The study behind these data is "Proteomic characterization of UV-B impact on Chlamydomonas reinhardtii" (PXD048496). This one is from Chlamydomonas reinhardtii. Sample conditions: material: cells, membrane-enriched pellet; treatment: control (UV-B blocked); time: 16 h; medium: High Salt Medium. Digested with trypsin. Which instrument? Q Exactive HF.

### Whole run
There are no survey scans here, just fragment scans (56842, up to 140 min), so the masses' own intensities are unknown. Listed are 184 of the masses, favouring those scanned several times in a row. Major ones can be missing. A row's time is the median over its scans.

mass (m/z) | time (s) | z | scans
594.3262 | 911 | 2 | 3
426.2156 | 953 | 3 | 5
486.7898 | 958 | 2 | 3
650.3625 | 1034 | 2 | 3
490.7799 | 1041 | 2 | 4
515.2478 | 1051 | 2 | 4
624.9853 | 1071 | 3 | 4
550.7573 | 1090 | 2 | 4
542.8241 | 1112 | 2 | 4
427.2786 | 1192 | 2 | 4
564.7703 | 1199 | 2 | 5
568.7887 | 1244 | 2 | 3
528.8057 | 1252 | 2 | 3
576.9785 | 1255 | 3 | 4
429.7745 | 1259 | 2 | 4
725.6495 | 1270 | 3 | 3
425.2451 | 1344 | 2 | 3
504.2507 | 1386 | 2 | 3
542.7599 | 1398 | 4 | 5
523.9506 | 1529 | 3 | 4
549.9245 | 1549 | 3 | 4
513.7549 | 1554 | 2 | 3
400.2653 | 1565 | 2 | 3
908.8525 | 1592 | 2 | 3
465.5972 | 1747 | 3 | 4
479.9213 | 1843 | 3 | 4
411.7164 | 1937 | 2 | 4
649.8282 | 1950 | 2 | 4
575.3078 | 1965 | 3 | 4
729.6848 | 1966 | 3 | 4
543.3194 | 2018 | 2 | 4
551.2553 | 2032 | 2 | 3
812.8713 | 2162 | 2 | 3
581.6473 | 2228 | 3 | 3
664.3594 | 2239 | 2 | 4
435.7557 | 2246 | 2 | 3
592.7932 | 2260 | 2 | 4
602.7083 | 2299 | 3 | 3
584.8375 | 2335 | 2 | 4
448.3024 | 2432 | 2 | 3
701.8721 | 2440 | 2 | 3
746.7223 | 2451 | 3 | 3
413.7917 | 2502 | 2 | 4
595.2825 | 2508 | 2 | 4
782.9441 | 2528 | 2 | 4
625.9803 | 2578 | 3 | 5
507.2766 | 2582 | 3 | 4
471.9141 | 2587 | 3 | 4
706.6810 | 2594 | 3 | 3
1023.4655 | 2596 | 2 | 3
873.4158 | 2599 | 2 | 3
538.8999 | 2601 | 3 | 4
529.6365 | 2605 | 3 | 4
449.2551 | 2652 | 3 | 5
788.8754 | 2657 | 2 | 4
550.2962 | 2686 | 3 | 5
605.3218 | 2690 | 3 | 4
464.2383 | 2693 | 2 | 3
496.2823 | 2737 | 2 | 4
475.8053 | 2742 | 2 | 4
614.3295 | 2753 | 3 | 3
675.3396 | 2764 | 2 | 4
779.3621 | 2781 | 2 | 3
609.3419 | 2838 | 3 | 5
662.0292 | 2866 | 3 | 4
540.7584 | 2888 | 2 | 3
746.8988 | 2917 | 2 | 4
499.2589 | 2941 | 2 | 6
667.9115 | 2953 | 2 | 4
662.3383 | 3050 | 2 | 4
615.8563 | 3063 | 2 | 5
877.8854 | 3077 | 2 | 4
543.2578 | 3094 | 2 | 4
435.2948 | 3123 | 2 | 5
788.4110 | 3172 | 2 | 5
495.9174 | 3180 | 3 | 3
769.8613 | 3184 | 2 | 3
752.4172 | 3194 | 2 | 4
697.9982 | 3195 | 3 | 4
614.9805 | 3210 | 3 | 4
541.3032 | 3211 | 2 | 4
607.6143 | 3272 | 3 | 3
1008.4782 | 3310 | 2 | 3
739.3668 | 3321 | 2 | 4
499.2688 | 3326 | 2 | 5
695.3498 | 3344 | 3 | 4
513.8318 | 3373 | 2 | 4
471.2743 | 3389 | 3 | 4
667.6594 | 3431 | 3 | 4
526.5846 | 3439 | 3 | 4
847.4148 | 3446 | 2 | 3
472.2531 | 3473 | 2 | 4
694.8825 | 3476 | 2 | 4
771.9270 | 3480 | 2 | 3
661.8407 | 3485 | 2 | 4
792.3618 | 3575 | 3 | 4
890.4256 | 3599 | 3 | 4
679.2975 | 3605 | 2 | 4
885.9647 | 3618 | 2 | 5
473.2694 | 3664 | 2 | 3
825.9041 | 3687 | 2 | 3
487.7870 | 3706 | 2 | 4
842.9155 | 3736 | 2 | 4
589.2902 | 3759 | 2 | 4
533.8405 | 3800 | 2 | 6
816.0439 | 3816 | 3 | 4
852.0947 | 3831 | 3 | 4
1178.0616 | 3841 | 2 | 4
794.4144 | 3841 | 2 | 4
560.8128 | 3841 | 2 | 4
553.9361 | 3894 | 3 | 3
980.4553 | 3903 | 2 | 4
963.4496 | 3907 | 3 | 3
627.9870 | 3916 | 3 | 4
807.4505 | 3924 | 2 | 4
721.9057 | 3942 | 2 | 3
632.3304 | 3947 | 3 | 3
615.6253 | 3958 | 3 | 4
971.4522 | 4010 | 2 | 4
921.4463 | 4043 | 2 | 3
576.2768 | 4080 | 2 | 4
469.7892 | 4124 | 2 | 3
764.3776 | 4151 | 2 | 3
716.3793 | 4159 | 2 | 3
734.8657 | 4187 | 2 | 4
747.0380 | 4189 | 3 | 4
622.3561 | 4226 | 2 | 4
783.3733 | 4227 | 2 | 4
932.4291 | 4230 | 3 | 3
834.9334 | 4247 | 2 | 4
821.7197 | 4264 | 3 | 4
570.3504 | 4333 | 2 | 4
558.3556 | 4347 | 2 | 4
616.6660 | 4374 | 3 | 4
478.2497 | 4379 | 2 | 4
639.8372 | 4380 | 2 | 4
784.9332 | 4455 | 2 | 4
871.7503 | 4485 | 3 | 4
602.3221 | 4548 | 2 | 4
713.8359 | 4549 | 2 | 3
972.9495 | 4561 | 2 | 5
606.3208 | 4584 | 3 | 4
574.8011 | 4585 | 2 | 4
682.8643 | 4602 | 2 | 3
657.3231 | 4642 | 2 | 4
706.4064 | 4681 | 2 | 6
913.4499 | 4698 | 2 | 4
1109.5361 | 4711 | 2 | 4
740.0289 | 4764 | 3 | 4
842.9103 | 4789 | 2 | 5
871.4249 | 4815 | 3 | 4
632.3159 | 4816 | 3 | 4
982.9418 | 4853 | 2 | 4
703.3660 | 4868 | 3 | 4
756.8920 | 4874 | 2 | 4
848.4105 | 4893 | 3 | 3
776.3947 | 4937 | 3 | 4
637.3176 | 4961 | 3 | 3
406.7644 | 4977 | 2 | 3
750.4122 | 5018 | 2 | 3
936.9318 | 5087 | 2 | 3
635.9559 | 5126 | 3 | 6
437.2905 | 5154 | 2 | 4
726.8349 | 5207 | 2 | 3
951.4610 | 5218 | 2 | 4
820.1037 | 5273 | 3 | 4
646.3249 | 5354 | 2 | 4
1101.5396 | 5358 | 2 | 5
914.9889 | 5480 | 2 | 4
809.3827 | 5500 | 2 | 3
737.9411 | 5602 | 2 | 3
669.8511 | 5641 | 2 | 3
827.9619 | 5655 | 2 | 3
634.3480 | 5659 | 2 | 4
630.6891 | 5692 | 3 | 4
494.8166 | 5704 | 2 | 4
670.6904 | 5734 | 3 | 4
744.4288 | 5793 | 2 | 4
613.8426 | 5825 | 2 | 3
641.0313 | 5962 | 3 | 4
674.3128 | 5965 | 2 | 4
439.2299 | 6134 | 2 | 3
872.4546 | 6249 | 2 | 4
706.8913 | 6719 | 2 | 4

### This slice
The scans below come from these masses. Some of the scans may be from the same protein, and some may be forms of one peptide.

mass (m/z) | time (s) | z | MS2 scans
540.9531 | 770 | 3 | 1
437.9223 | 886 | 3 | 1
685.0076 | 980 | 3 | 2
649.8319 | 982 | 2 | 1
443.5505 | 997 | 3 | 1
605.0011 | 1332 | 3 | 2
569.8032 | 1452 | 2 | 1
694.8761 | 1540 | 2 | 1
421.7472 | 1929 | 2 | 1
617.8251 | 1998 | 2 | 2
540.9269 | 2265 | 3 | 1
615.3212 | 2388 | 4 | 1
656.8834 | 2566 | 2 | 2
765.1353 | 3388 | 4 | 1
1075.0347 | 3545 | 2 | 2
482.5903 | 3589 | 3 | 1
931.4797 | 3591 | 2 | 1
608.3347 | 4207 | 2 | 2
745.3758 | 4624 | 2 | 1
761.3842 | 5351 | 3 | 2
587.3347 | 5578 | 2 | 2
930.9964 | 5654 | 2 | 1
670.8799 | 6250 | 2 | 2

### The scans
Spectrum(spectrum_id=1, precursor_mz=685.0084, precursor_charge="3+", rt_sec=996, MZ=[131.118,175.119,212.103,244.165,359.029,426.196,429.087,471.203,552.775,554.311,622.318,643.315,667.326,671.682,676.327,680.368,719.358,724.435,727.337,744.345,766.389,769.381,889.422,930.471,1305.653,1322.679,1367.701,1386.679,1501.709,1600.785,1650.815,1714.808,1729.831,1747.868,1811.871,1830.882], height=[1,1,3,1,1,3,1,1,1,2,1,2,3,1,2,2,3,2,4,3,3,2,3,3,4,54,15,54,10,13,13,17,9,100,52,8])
Peak annotations: 175.119 (y1 +R), 1386.679 (y12), 1501.709 (y13 +D), 1600.785 (y14 +V), 1714.808 (y15 +N), 1811.871 (y16 +P), 766.389 (b14²⁺), 643.315 (y6-CH4SO), 1322.679 (y12-CH4SO), 1650.815 (y15-CH4SO), 1747.868 (y16-CH4SO), 426.196 (int(PNVD)), 680.368 (int(PSRLPE))
Assignment: LQPNVDPSRLPEGQEM[Oxidation]AR [fairly confident, 90%]
From: Uncharacterized protein (CHLRE_11g477850v5, A0A2K3D8G2)

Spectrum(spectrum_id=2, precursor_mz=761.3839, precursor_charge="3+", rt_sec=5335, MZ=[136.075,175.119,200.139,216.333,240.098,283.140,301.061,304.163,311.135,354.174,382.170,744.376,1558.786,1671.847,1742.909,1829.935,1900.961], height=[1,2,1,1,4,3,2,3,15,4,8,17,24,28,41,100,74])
Peak annotations: 175.119 (y1 +R), 304.163 (y2 +E), 744.376 (y13²⁺), 1558.786 (y14 +A), 1671.847 (y15 +L), 1742.909 (y16 +A), 1829.935 (y17 +S), 1900.961 (y18 +A), 240.098 (b2 +[Gln->pyro-Glu]-QQ), 311.135 (b3 +A), 382.170 (b4 +A), 283.140 (a3), 354.174 (a4)
Assignment: [Gln->pyro-Glu]-QQAAASALAAALVQSEERAEER [fairly confident, 90%]
From: Uncharacterized protein (CHLRE_09g417200v5, A8J538)

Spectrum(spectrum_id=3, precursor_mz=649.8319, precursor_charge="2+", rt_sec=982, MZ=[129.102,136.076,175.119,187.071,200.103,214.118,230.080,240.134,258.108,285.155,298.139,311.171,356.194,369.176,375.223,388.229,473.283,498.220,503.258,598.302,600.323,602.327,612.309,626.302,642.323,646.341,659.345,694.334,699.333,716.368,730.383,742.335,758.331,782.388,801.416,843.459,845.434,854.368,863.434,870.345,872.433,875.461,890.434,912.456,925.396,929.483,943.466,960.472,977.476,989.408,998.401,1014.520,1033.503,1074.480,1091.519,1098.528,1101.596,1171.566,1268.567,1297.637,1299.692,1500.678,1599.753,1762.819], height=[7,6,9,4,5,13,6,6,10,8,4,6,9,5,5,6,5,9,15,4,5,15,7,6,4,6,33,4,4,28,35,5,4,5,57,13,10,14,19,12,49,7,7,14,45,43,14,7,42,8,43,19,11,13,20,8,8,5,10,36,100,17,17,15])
Peak annotations: 375.223 (y3 +KDL), 646.341 (y6 +AAE), 872.433 (y8 +PE), 943.466 (y9 +A), 1014.520 (y10 +A), 214.118 (b3 +AAA), 285.155 (b4 +A), 356.194 (b5 +A)
Assignment: AAAAAAPEAAEKDL [fairly confident, 90%]
From: Macro domain-containing protein (CHLRE_07g336850v5, A0A2K3DK97)

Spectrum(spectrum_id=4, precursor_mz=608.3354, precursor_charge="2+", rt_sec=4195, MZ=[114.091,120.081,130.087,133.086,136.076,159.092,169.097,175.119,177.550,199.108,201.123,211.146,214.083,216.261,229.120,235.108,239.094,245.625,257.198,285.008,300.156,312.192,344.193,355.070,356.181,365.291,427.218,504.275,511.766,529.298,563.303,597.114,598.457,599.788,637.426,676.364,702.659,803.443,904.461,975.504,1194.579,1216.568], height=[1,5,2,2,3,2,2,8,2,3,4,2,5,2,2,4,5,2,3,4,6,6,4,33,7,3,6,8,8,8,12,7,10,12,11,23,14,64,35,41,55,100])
Peak annotations: 175.119 (y1 +R), 504.275 (y4 +TVE), 676.364 (y6 +AT), 199.108 (b2 +[Formyl]-VA), 312.192 (b3 +L), 427.218 (b4 +D)
Assignment: [Formyl]-VALDLATTVER [leaning, 70%]; something unlisted [doubtful, 30%]
From: Phototropin (PHOT, Q8LPD9), if the peptide is right

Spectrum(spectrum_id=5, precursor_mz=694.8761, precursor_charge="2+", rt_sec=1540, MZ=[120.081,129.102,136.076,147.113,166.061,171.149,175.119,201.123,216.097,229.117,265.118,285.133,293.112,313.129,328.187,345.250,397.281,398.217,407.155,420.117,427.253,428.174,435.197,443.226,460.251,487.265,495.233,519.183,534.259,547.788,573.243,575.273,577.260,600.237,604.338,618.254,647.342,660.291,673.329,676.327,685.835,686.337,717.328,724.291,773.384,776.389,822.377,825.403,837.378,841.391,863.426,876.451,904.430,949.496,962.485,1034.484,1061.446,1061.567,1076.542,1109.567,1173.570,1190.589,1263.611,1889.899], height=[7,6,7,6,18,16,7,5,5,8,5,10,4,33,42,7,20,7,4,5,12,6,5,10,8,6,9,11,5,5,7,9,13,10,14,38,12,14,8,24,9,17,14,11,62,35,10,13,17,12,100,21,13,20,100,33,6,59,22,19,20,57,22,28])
Peak annotations: 147.113 (y1 +K), 345.250 (y3 +VV), 604.338 (y5 +C[Carbamidomethyl]V), 776.389 (y7 +GD), 863.426 (y8 +S), 962.485 (y9 +V), 1061.567 (y10 +V), 1190.589 (y11 +E), 328.187 (b3 +VVE), 427.253 (b4 +V), 129.102 (y1-H2O), 1173.570 (y11-NH3), 171.149 (a2), 201.123 (int(VE-CO)), 229.117 (int(VE)), 420.117 (int(SGDC[Carbamidomethyl]))
Assignment: VVEVVSGDC[Carbamidomethyl]VVVK [confident, 99%]
From: Uncharacterized protein (CHLRE_11g477850v5, A0A2K3D8G2)

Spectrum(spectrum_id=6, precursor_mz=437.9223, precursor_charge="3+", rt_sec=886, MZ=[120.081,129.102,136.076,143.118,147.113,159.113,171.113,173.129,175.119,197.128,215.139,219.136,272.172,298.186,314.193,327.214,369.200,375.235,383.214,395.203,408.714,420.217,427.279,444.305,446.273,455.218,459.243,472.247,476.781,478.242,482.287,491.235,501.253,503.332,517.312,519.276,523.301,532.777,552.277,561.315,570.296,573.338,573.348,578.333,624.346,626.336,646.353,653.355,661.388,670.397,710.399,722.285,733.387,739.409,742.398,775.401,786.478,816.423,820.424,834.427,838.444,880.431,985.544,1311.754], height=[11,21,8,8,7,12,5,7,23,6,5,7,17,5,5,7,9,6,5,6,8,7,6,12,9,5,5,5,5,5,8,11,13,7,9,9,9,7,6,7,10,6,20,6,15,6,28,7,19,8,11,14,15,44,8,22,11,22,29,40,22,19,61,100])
Peak annotations: 175.119 (y1 +R), 444.305 (y3 +LR), 573.348 (y4 +E), 775.401 (y6 +SD), 985.544 (y8 +PL), 171.113 (b2 +GL), 327.214 (b3 +R), 739.409 (b7), 314.193 (y2-NH3), 427.279 (y3-NH3), 143.118 (a2), 1311.754 (precursor)
Assignment: GLRPLSDELRR [confident, 99%]
From: Uncharacterized protein (CHLRE_17g712300v5, A0A2K3CPR2)

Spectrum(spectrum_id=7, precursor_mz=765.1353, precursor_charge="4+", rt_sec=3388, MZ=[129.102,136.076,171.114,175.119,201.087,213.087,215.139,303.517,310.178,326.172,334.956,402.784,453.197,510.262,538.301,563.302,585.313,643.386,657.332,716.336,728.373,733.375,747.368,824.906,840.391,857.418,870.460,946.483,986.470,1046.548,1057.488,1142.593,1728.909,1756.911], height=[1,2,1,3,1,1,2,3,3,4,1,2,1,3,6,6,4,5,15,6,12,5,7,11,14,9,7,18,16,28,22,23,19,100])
Peak annotations: 175.119 (y1 +R), 510.262 (y4 +AYT), 657.332 (y5 +F), 728.373 (y6 +A), 857.418 (y7 +E), 986.470 (y8 +E), 1057.488 (y9 +A), 1756.911 (b18), 840.391 (y7-NH3), 870.460 (b18-NH3²⁺), 171.114 (a2), 1728.909 (a18), 201.087 (int(AE)), 136.076 (imm(Y))
Assignment: TPARPQPAGN[Deamidated]GRPAVVGEPFAEEAFAYTR [fairly confident, 85%]; something unlisted [doubtful, 15%]
From: Uncharacterized protein (CHLRE_11g477850v5, A0A2K3D8G2)

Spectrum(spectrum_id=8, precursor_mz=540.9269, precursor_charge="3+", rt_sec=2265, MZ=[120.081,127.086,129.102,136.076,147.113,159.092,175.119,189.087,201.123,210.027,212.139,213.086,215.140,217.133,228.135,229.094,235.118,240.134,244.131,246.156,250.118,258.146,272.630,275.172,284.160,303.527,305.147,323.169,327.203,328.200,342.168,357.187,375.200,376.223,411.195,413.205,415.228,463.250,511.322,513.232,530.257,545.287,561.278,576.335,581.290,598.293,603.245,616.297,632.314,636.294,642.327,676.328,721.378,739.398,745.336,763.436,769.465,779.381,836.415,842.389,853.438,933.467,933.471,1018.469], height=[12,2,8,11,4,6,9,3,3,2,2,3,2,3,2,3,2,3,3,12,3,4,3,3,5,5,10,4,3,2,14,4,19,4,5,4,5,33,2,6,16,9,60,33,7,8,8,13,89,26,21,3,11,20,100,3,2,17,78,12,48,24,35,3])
Peak annotations: 175.119 (y1 +R), 246.156 (y2 +A), 375.200 (y3 +E), 561.278 (y4 +W), 632.314 (y5 +A), 779.381 (y6 +F), 616.297 (b6), 745.336 (b7 +E), 842.389 (b8 +P), 357.187 (y3-H2O), 272.630 (y4-NH3²⁺), 201.123 (int(SI)), 240.134 (int(GSI-H2O)), 244.131 (int(KD)), 258.146 (int(GSI)), 120.081 (imm(F)), 159.092 (imm(W))
Assignment: DGSIKDEPFAWEAR [confident, 99%]
From: Uncharacterized protein (CHLRE_11g477850v5, A0A2K3D8G2)

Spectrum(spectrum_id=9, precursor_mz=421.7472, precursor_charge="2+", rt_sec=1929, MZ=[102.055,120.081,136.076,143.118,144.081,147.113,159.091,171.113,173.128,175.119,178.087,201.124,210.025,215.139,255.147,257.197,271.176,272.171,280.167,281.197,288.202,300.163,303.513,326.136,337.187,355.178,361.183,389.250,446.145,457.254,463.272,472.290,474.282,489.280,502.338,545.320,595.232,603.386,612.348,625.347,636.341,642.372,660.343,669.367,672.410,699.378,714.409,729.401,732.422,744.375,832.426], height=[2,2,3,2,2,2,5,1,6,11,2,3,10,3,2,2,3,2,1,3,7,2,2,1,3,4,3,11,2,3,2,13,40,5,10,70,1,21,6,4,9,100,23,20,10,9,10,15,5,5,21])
Peak annotations: 175.119 (y1 +R), 288.202 (y2 +L), 474.282 (y3 +W), 545.320 (y4 +A), 642.372 (y5 +P), 729.401 (y6 +S), 201.124 (b2 +LS), 271.176 (y2-NH3), 457.254 (y3-NH3), 625.347 (y5-NH3), 280.167 (b3-H2O), 173.128 (a2), 355.178 (int(PAW)), 159.091 (imm(W))
Assignment: LSPAWLR [confident, 99%]
From: Uncharacterized protein (CHLRE_17g712300v5, A0A2K3CPR2)

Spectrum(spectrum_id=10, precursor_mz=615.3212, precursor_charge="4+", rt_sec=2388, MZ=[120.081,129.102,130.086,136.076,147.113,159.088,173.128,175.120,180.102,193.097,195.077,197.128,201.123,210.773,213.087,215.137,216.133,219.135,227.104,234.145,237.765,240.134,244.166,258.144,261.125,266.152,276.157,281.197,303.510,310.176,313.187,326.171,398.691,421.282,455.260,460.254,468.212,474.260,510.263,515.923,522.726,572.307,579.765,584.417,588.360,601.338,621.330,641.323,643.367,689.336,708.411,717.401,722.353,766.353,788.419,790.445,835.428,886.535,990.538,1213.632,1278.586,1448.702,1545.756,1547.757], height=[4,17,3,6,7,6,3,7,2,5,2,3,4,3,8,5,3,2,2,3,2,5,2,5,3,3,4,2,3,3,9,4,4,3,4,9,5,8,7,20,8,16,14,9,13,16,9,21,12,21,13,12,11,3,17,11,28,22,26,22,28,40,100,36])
Peak annotations: 147.113 (y1 +K), 276.157 (y2 +E), 1278.586 (y10), 689.336 (y11²⁺ +V), 1448.702 (y12 +A), 1545.756 (y13 +P), 515.923 (y13³⁺), 213.087 (b2 +[Formyl]-SP), 326.171 (b3 +L), 601.338 (b5 +KF), 129.102 (y1-H2O), 130.086 (y1-NH3), 258.144 (y2-H2O), 195.077 (b2-H2O), 313.187 (int(PSK)), 460.254 (int(KFPS)), 120.081 (imm(F))
Assignment: [Formyl]-SPLKFPSKPAVSEEC[Carbamidomethyl]RDLIEK [tentative, 40%]; something unlisted [tentative, 60%]
From: Phototropin (PHOT, Q8LPD9), if the peptide is right

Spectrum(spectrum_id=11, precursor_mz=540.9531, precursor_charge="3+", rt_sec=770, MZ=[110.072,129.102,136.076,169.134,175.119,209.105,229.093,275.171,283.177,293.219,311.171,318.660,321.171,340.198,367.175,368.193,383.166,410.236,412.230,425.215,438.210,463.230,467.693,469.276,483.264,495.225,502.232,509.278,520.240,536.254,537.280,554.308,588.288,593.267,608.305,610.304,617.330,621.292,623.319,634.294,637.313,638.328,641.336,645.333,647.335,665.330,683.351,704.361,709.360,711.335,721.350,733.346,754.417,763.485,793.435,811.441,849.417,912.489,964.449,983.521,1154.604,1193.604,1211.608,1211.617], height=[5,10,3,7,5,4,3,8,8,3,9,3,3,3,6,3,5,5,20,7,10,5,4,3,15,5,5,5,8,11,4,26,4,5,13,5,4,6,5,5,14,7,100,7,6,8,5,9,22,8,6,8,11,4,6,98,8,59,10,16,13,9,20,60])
Peak annotations: 275.171 (y3 +AGK), 412.230 (y4 +H), 483.264 (y5 +A), 554.308 (y6 +A), 641.336 (y7 +S), 321.171 (y7²⁺), 754.417 (y8 +L), 811.441 (y9 +G), 912.489 (y10 +T), 983.521 (y11 +A), 1154.604 (y13 +GN), 1211.617 (y14 +G), 704.361 (y16²⁺ +PV), 311.171 (b4), 410.236 (b5 +V), 638.328 (b8 +GGN), 709.360 (b9 +A), 537.280 (y6-NH3), 623.319 (y7-H2O), 793.435 (y9-H2O), 1193.604 (y14-H2O), 647.335 (y15-NH3²⁺), 621.292 (b8-NH3), 849.417 (b11-H2O), 665.330 (b16-NH3²⁺), 129.102 (a2), 283.177 (a4), 209.105 (int(AH)), 229.093 (int(GGN)), 367.175 (int(SAAH)), 425.215 (int(PVGGN)), 110.072 (imm(H))
Assignment: VGGPVGGNATGLSAAHAGK [confident, 99%]
From: GYF domain-containing protein (CHLRE_09g396326v5, A0A2K3DEK7)

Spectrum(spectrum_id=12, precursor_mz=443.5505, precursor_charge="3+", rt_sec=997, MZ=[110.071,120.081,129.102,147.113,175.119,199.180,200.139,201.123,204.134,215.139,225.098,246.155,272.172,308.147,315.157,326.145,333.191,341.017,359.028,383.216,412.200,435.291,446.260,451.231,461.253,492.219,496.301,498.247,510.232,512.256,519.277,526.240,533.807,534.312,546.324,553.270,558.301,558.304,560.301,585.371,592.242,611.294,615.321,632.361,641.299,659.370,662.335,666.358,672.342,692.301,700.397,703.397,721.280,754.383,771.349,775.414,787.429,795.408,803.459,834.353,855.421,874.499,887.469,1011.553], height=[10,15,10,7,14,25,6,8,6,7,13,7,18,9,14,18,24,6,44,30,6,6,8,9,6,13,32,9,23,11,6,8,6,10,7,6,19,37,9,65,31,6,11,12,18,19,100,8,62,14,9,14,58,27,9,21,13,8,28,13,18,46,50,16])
Peak annotations: 147.113 (y1 +K), 333.191 (y2 +W), 461.253 (y3 +Q), 558.304 (y4 +P), 615.321 (y5 +G), 672.342 (y6 +G), 326.145 (b3 +STH), 510.232 (b5 +PS), 771.349 (b8 +FGG), 129.102 (y1-H2O), 492.219 (b5-H2O), 110.071 (imm(H)), 120.081 (imm(F))
Assignment: STHPSFGGPQWK [confident, 99%]
From: Uncharacterized protein (CHLRE_09g417200v5, A8J538)
Probably mixed in: LISHAGSLTNLAK (3+, m/z 442.26): 546.324 (y5), 666.358 (b7), 803.459 (y8), 874.499 (y9), 1011.553 (y10)

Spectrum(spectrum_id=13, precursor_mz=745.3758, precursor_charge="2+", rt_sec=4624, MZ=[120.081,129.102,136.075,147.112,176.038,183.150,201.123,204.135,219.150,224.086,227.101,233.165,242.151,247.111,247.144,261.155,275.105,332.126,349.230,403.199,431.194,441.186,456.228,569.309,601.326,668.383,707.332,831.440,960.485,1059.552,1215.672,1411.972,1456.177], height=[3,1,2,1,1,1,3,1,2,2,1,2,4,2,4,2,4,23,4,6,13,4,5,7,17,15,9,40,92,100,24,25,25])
Peak annotations: 456.228 (y4), 569.309 (y5 +L), 668.383 (y6 +V), 831.440 (y7 +Y), 960.485 (y8 +E), 1059.552 (y9 +V), 176.038 (b1 +[Formyl]-M[Oxidation]), 275.105 (b2 +V), 332.126 (b3 +G), 431.194 (b4 +V), 247.111 (a2), 403.199 (a4), 201.123 (int(LS)), 136.075 (imm(Y))
Assignment: [Formyl]-M[Oxidation]VGVVEYVLSGHR [fairly confident, 90%]
From: Uncharacterized protein (CHLRE_11g477850v5, A0A2K3D8G2)

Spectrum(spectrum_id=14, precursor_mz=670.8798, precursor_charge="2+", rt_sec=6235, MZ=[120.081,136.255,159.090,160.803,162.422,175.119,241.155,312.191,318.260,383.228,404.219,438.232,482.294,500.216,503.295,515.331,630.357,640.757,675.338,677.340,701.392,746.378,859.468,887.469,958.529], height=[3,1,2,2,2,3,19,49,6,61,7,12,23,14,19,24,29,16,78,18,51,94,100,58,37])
Peak annotations: 175.119 (y1 +R), 404.219 (y4 +AGT), 503.295 (y5 +V), 675.338 (y7 +GD), 746.378 (y8 +A), 859.468 (y9 +L), 958.529 (y10 +V), 241.155 (b2 +[Formyl]-LV), 312.191 (b3 +A), 383.228 (b4 +A), 482.294 (b5 +V)
Assignment: [Formyl]-LVAAVLAGDVAGTR [fairly confident, 90%]
From: Uncharacterized protein (CHLRE_09g417200v5, A8J538)

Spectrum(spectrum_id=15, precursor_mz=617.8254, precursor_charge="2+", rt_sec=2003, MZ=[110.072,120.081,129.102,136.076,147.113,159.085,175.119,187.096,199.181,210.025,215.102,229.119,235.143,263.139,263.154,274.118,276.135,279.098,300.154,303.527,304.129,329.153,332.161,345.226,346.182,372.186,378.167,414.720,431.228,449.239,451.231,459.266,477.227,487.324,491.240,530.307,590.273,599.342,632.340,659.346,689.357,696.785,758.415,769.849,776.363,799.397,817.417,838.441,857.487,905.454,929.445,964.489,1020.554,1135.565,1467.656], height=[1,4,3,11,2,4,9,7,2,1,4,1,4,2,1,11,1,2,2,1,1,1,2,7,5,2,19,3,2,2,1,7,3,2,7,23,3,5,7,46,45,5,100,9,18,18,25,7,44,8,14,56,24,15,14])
Peak annotations: 175.119 (y1 +R), 346.182 (y3 +GN), 459.266 (y4 +I), 530.307 (y5 +A), 659.346 (y6 +E), 758.415 (y7 +V), 857.487 (y8 +V), 1020.554 (y9 +Y), 1135.565 (y10 +D), 215.102 (b2 +VD), 378.167 (b3 +Y), 477.227 (b4 +V), 329.153 (y3-NH3), 449.239 (a4), 229.119 (int(VE)), 235.143 (int(YV-CO)), 263.139 (int(YV)), 279.098 (int(DY)), 300.154 (int(VEA)), 136.076 (imm(Y))
Assignment: VDYVVEAIGNR [confident, 99%]
From: Uncharacterized protein (CHLRE_11g477850v5, A0A2K3D8G2)

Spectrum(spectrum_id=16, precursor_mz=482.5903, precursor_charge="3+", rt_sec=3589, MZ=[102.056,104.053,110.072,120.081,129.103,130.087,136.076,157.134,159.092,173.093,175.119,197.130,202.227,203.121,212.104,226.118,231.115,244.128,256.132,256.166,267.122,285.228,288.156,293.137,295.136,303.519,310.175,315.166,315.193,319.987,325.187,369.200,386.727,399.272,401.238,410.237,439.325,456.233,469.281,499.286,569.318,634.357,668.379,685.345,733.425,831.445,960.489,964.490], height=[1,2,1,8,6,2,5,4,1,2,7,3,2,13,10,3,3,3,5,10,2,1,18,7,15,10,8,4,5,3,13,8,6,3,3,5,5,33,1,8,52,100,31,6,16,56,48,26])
Against scan 13, this peptide measures about 43.99 Da lighter. Recurring here: scan 13's y4, y5, y6, y7 and y8. Moved by the same mass: scan 13's b2 to 231.115.
Peak annotations: 175.119 (y1 +R), 369.200 (y3 +GH), 456.233 (y4 +S), 569.318 (y5 +L), 668.379 (y6 +V), 831.445 (y7 +Y), 960.489 (y8 +E), 231.115 (b2 +MV), 203.121 (a2), 102.056 (imm(E)), 104.053 (imm(M)), 110.072 (imm(H)), 136.076 (imm(Y))
Assignment: MVGVVEYVLSGHR [confident, 99%]
From: Uncharacterized protein (CHLRE_11g477850v5, A0A2K3D8G2)
Probably mixed in: ALATAAVIVPNLYK (3+, m/z 481.96): 256.166 (b3), 310.175 (y2), 499.286 (b6), 634.357 (y5), 733.425 (y6)

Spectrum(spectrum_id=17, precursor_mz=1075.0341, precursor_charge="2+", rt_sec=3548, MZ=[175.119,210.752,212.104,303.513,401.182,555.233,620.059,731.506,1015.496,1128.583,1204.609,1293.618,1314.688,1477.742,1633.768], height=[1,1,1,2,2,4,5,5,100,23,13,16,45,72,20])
Peak annotations: 175.119 (y1 +R), 1015.496 (y9), 1128.583 (y10 +L), 1314.688 (y12 +SV), 1477.742 (y13 +Y), 555.233 (b6-H2O)
Assignment: ELDSAGVYSVLPQEGVC[Carbamidomethyl]VAR [fairly confident, 90%]
From: Uncharacterized protein (CHLRE_17g712300v5, A0A2K3CPR2)

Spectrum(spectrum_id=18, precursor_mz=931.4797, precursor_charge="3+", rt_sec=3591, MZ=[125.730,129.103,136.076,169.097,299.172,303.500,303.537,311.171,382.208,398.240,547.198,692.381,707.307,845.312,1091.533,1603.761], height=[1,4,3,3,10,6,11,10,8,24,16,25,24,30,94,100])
Peak annotations: 1091.533 (y11), 1603.761 (y17), 299.172 (b4), 398.240 (b5 +V), 169.097 (int(PA)), 311.171 (int(AAPA)), 382.208 (int(PAAAA))
Assignment: GAVAVVPAAPAAAAAPSDGGVALSLASDDSGR via the M+1 peak [tentative, 60%]; something unlisted [tentative, 40%]
From: GYF domain-containing protein (CHLRE_09g396326v5, A0A2K3DEK7), if the peptide is right

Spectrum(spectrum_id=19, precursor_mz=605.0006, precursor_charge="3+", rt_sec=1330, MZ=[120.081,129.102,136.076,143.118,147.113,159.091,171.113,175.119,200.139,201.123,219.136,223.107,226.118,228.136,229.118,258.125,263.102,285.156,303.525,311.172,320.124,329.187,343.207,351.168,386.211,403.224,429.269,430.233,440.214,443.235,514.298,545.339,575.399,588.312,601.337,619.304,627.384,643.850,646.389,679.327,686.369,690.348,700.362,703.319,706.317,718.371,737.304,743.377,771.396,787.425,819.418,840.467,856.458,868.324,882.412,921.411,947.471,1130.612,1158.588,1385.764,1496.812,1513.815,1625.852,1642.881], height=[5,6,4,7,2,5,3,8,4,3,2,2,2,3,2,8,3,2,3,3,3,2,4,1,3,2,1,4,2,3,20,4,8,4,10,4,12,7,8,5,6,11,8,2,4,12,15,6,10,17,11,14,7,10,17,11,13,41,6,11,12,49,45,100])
Peak annotations: 147.113 (y1 +K), 601.337 (y5), 787.425 (y6 +W), 1130.612 (y9 +PVF), 643.850 (y10²⁺ +R), 1385.764 (y11 +V), 1513.815 (y12 +Q), 1642.881 (y13 +E), 171.113 (b2 +AV), 129.102 (y1-H2O), 1496.812 (y12-NH3), 1625.852 (y13-NH3), 143.118 (a2), 200.139 (int(QV-CO)), 201.123 (int(VE-CO)), 228.136 (int(QV)), 229.118 (int(VE)), 120.081 (imm(F)), 159.091 (imm(W))
Assignment: AVEQVRPVFWSNRPK [confident, 99%]
From: methylenetetrahydrofolate reductase (NADH) (CHLRE_10g433600v5, A0A2K3DA10)
Probably mixed in: FDGATVTDDIR (2+, m/z 605.29): 175.119 (y1), 263.102 (b2), 320.124 (b3), 619.304 (y5), 718.371 (y6), 819.418 (y7), 947.471 (y9)

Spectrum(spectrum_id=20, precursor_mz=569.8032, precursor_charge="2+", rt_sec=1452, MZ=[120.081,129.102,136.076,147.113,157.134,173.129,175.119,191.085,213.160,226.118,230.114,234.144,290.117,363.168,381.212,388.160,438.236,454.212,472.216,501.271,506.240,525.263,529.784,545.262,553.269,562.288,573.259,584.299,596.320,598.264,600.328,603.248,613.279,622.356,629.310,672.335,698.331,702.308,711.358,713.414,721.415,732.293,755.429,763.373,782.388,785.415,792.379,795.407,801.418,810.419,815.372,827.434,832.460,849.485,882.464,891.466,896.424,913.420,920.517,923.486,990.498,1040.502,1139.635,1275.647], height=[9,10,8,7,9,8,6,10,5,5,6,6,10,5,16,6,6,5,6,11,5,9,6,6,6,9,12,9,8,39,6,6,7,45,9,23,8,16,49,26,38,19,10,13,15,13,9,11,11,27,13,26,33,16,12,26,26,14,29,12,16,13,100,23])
Peak annotations: 147.113 (y1 +K), 234.144 (y2 +S), 381.212 (y3 +F), 622.356 (y6 +GAI), 721.415 (y7 +V), 849.485 (y8 +Q), 920.517 (y9 +A), 290.117 (b3 +M[Oxidation]AA), 129.102 (y1-H2O), 832.460 (y8-NH3), 226.118 (b3-CH4SO), 191.085 (a2), 120.081 (imm(F))
Assignment: M[Oxidation]AAQVGAIFSK [fairly confident, 90%]
From: Uncharacterized protein (CHLRE_09g417200v5, A8J538)
Probably mixed in: KPGSVDQDPIFSQYK (3+, m/z 570.29): 438.236 (y3), 525.263 (y4), 584.299 (b6), 672.335 (y5), 785.415 (y6)

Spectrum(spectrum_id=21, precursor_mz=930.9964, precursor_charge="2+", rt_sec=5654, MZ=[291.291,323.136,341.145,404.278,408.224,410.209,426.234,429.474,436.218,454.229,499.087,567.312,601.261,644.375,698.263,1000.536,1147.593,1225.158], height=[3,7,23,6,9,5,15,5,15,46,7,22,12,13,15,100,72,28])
Peak annotations: 644.375 (y5), 1000.536 (y9), 1147.593 (y10 +F), 341.145 (b3 +[Gln->pyro-Glu]-QQT), 454.229 (b4 +L), 567.312 (b5 +L), 323.136 (b3-H2O), 436.218 (b4-H2O), 426.234 (a4), 408.224 (int(LFF))
Assignment: [Gln->pyro-Glu]-QQTLLFFPSTALQQQK [fairly confident, 90%]
From: Uncharacterized protein (CHLRE_17g712300v5, A0A2K3CPR2)

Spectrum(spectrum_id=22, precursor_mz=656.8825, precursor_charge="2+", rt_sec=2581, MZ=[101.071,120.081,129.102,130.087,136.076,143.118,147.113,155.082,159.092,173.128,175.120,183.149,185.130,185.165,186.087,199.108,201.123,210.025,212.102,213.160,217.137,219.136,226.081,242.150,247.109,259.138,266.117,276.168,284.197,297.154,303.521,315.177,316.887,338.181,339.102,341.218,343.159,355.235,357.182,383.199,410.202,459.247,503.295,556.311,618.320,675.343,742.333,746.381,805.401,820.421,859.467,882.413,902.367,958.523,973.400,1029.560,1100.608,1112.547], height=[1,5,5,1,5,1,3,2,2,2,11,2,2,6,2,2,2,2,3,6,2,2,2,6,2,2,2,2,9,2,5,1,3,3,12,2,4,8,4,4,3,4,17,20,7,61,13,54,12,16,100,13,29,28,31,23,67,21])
Relative to scan 14, this peptide measures about 27.99 Da lighter. Shared peaks include scan 14's y1, y5, y7, y8, y9 and y10. Shifted by that mass: scan 14's b2 to 213.160, b3 to 284.197, b4 to 355.235.
Peak annotations: 175.120 (y1 +R), 276.168 (y2 +T), 503.295 (y5 +VAG), 618.320 (y6 +D), 675.343 (y7 +G), 746.381 (y8 +A), 859.467 (y9 +L), 958.523 (y10 +V), 1029.560 (y11 +A), 1100.608 (y12 +A), 213.160 (b2 +LV), 284.197 (b3 +A), 355.235 (b4 +A), 259.138 (y2-NH3), 315.177 (y3-H2O), 185.165 (a2), 185.130 (int(LA)), 242.150 (int(VAA)), 341.218 (int(VAAV)), 343.159 (int(AGDV))
Assignment: LVAAVLAGDVAGTR [confident, 99%]
From: Uncharacterized protein (CHLRE_09g417200v5, A8J538)

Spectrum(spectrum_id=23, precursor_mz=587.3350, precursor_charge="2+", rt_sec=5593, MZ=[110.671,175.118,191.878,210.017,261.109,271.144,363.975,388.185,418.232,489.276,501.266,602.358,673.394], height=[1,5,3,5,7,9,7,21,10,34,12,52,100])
Peak annotations: 175.118 (y1 +R), 489.276 (y5), 602.358 (y6 +L), 673.394 (y7 +A), 388.185 (b3 +[Gln->pyro-Glu]-QLY), 501.266 (b4 +L)
Assignment: [Gln->pyro-Glu]-QLYLALAAATR [confident, 99%]
From: Uncharacterized protein (CHLRE_09g417200v5, A8J538)

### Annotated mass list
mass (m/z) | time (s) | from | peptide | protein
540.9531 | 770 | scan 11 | VGGPVGGNATGLSAAHAGK | GYF domain-containing protein (A0A2K3DEK7)
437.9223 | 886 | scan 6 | GLRPLSDELRR | Uncharacterized protein (A0A2K3CPR2)
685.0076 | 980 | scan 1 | LQPNVDPSRLPEGQEM[Oxidation]AR | Uncharacterized protein (A0A2K3D8G2)
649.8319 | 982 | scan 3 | AAAAAAPEAAEKDL | Macro domain-containing protein (A0A2K3DK97)
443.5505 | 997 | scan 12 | STHPSFGGPQWK | Uncharacterized protein (A8J538)
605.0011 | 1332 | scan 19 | AVEQVRPVFWSNRPK | methylenetetrahydrofolate reductase (NADH) (A0A2K3DA10)
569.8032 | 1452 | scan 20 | M[Oxidation]AAQVGAIFSK | Uncharacterized protein (A8J538)
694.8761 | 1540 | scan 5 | VVEVVSGDC[Carbamidomethyl]VVVK | Uncharacterized protein (A0A2K3D8G2)
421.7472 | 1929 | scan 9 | LSPAWLR | Uncharacterized protein (A0A2K3CPR2)
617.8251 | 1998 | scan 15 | VDYVVEAIGNR | Uncharacterized protein (A0A2K3D8G2)
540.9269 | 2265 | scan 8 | DGSIKDEPFAWEAR | Uncharacterized protein (A0A2K3D8G2)
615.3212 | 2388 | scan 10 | [Formyl]-SPLKFPSKPAVSEEC[Carbamidomethyl]RDLIEK (only a guess) | PHOT, if the peptide is right
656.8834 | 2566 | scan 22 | LVAAVLAGDVAGTR | Uncharacterized protein (A8J538)
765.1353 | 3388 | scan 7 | TPARPQPAGN[Deamidated]GRPAVVGEPFAEEAFAYTR | Uncharacterized protein (A0A2K3D8G2)
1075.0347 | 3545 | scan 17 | ELDSAGVYSVLPQEGVC[Carbamidomethyl]VAR | Uncharacterized protein (A0A2K3CPR2)
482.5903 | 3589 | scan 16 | MVGVVEYVLSGHR | Uncharacterized protein (A0A2K3D8G2)
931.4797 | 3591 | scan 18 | GAVAVVPAAPAAAAAPSDGGVALSLASDDSGR via the M+1 peak (uncertain) | GYF domain-containing protein (A0A2K3DEK7), if the peptide is right
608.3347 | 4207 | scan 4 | [Formyl]-VALDLATTVER (uncertain) | PHOT, if the peptide is right
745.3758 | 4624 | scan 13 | [Formyl]-M[Oxidation]VGVVEYVLSGHR | Uncharacterized protein (A0A2K3D8G2)
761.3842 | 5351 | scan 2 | [Gln->pyro-Glu]-QQAAASALAAALVQSEERAEER | Uncharacterized protein (A8J538)
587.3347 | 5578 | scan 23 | [Gln->pyro-Glu]-QLYLALAAATR | Uncharacterized protein (A8J538)
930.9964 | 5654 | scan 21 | [Gln->pyro-Glu]-QQTLLFFPSTALQQQK | Uncharacterized protein (A0A2K3CPR2)
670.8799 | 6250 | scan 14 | [Formyl]-LVAAVLAGDVAGTR | Uncharacterized protein (A8J538)

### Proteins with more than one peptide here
- Scans 1, 5, 7, 8, 13, 15 and 16: 6 peptides of Uncharacterized protein (CHLRE_11g477850v5, A0A2K3D8G2). These scans cover residues 50-63, 79-89, 404-416, 584-596, 617-645 and 701-718 of its 1060 residues.
- Scans 2, 12, 14, 20, 22 and 23: 5 peptides of Uncharacterized protein (CHLRE_09g417200v5, A8J538). These scans cover residues 62-72, 97-118, 182-192, 268-281 and 368-379 of its 420 residues.
- Scans 6, 9, 17 and 21: 4 peptides of Uncharacterized protein (CHLRE_17g712300v5, A0A2K3CPR2). These scans cover residues 132-142, 144-159, 491-510 and 855-861 of its 995 residues.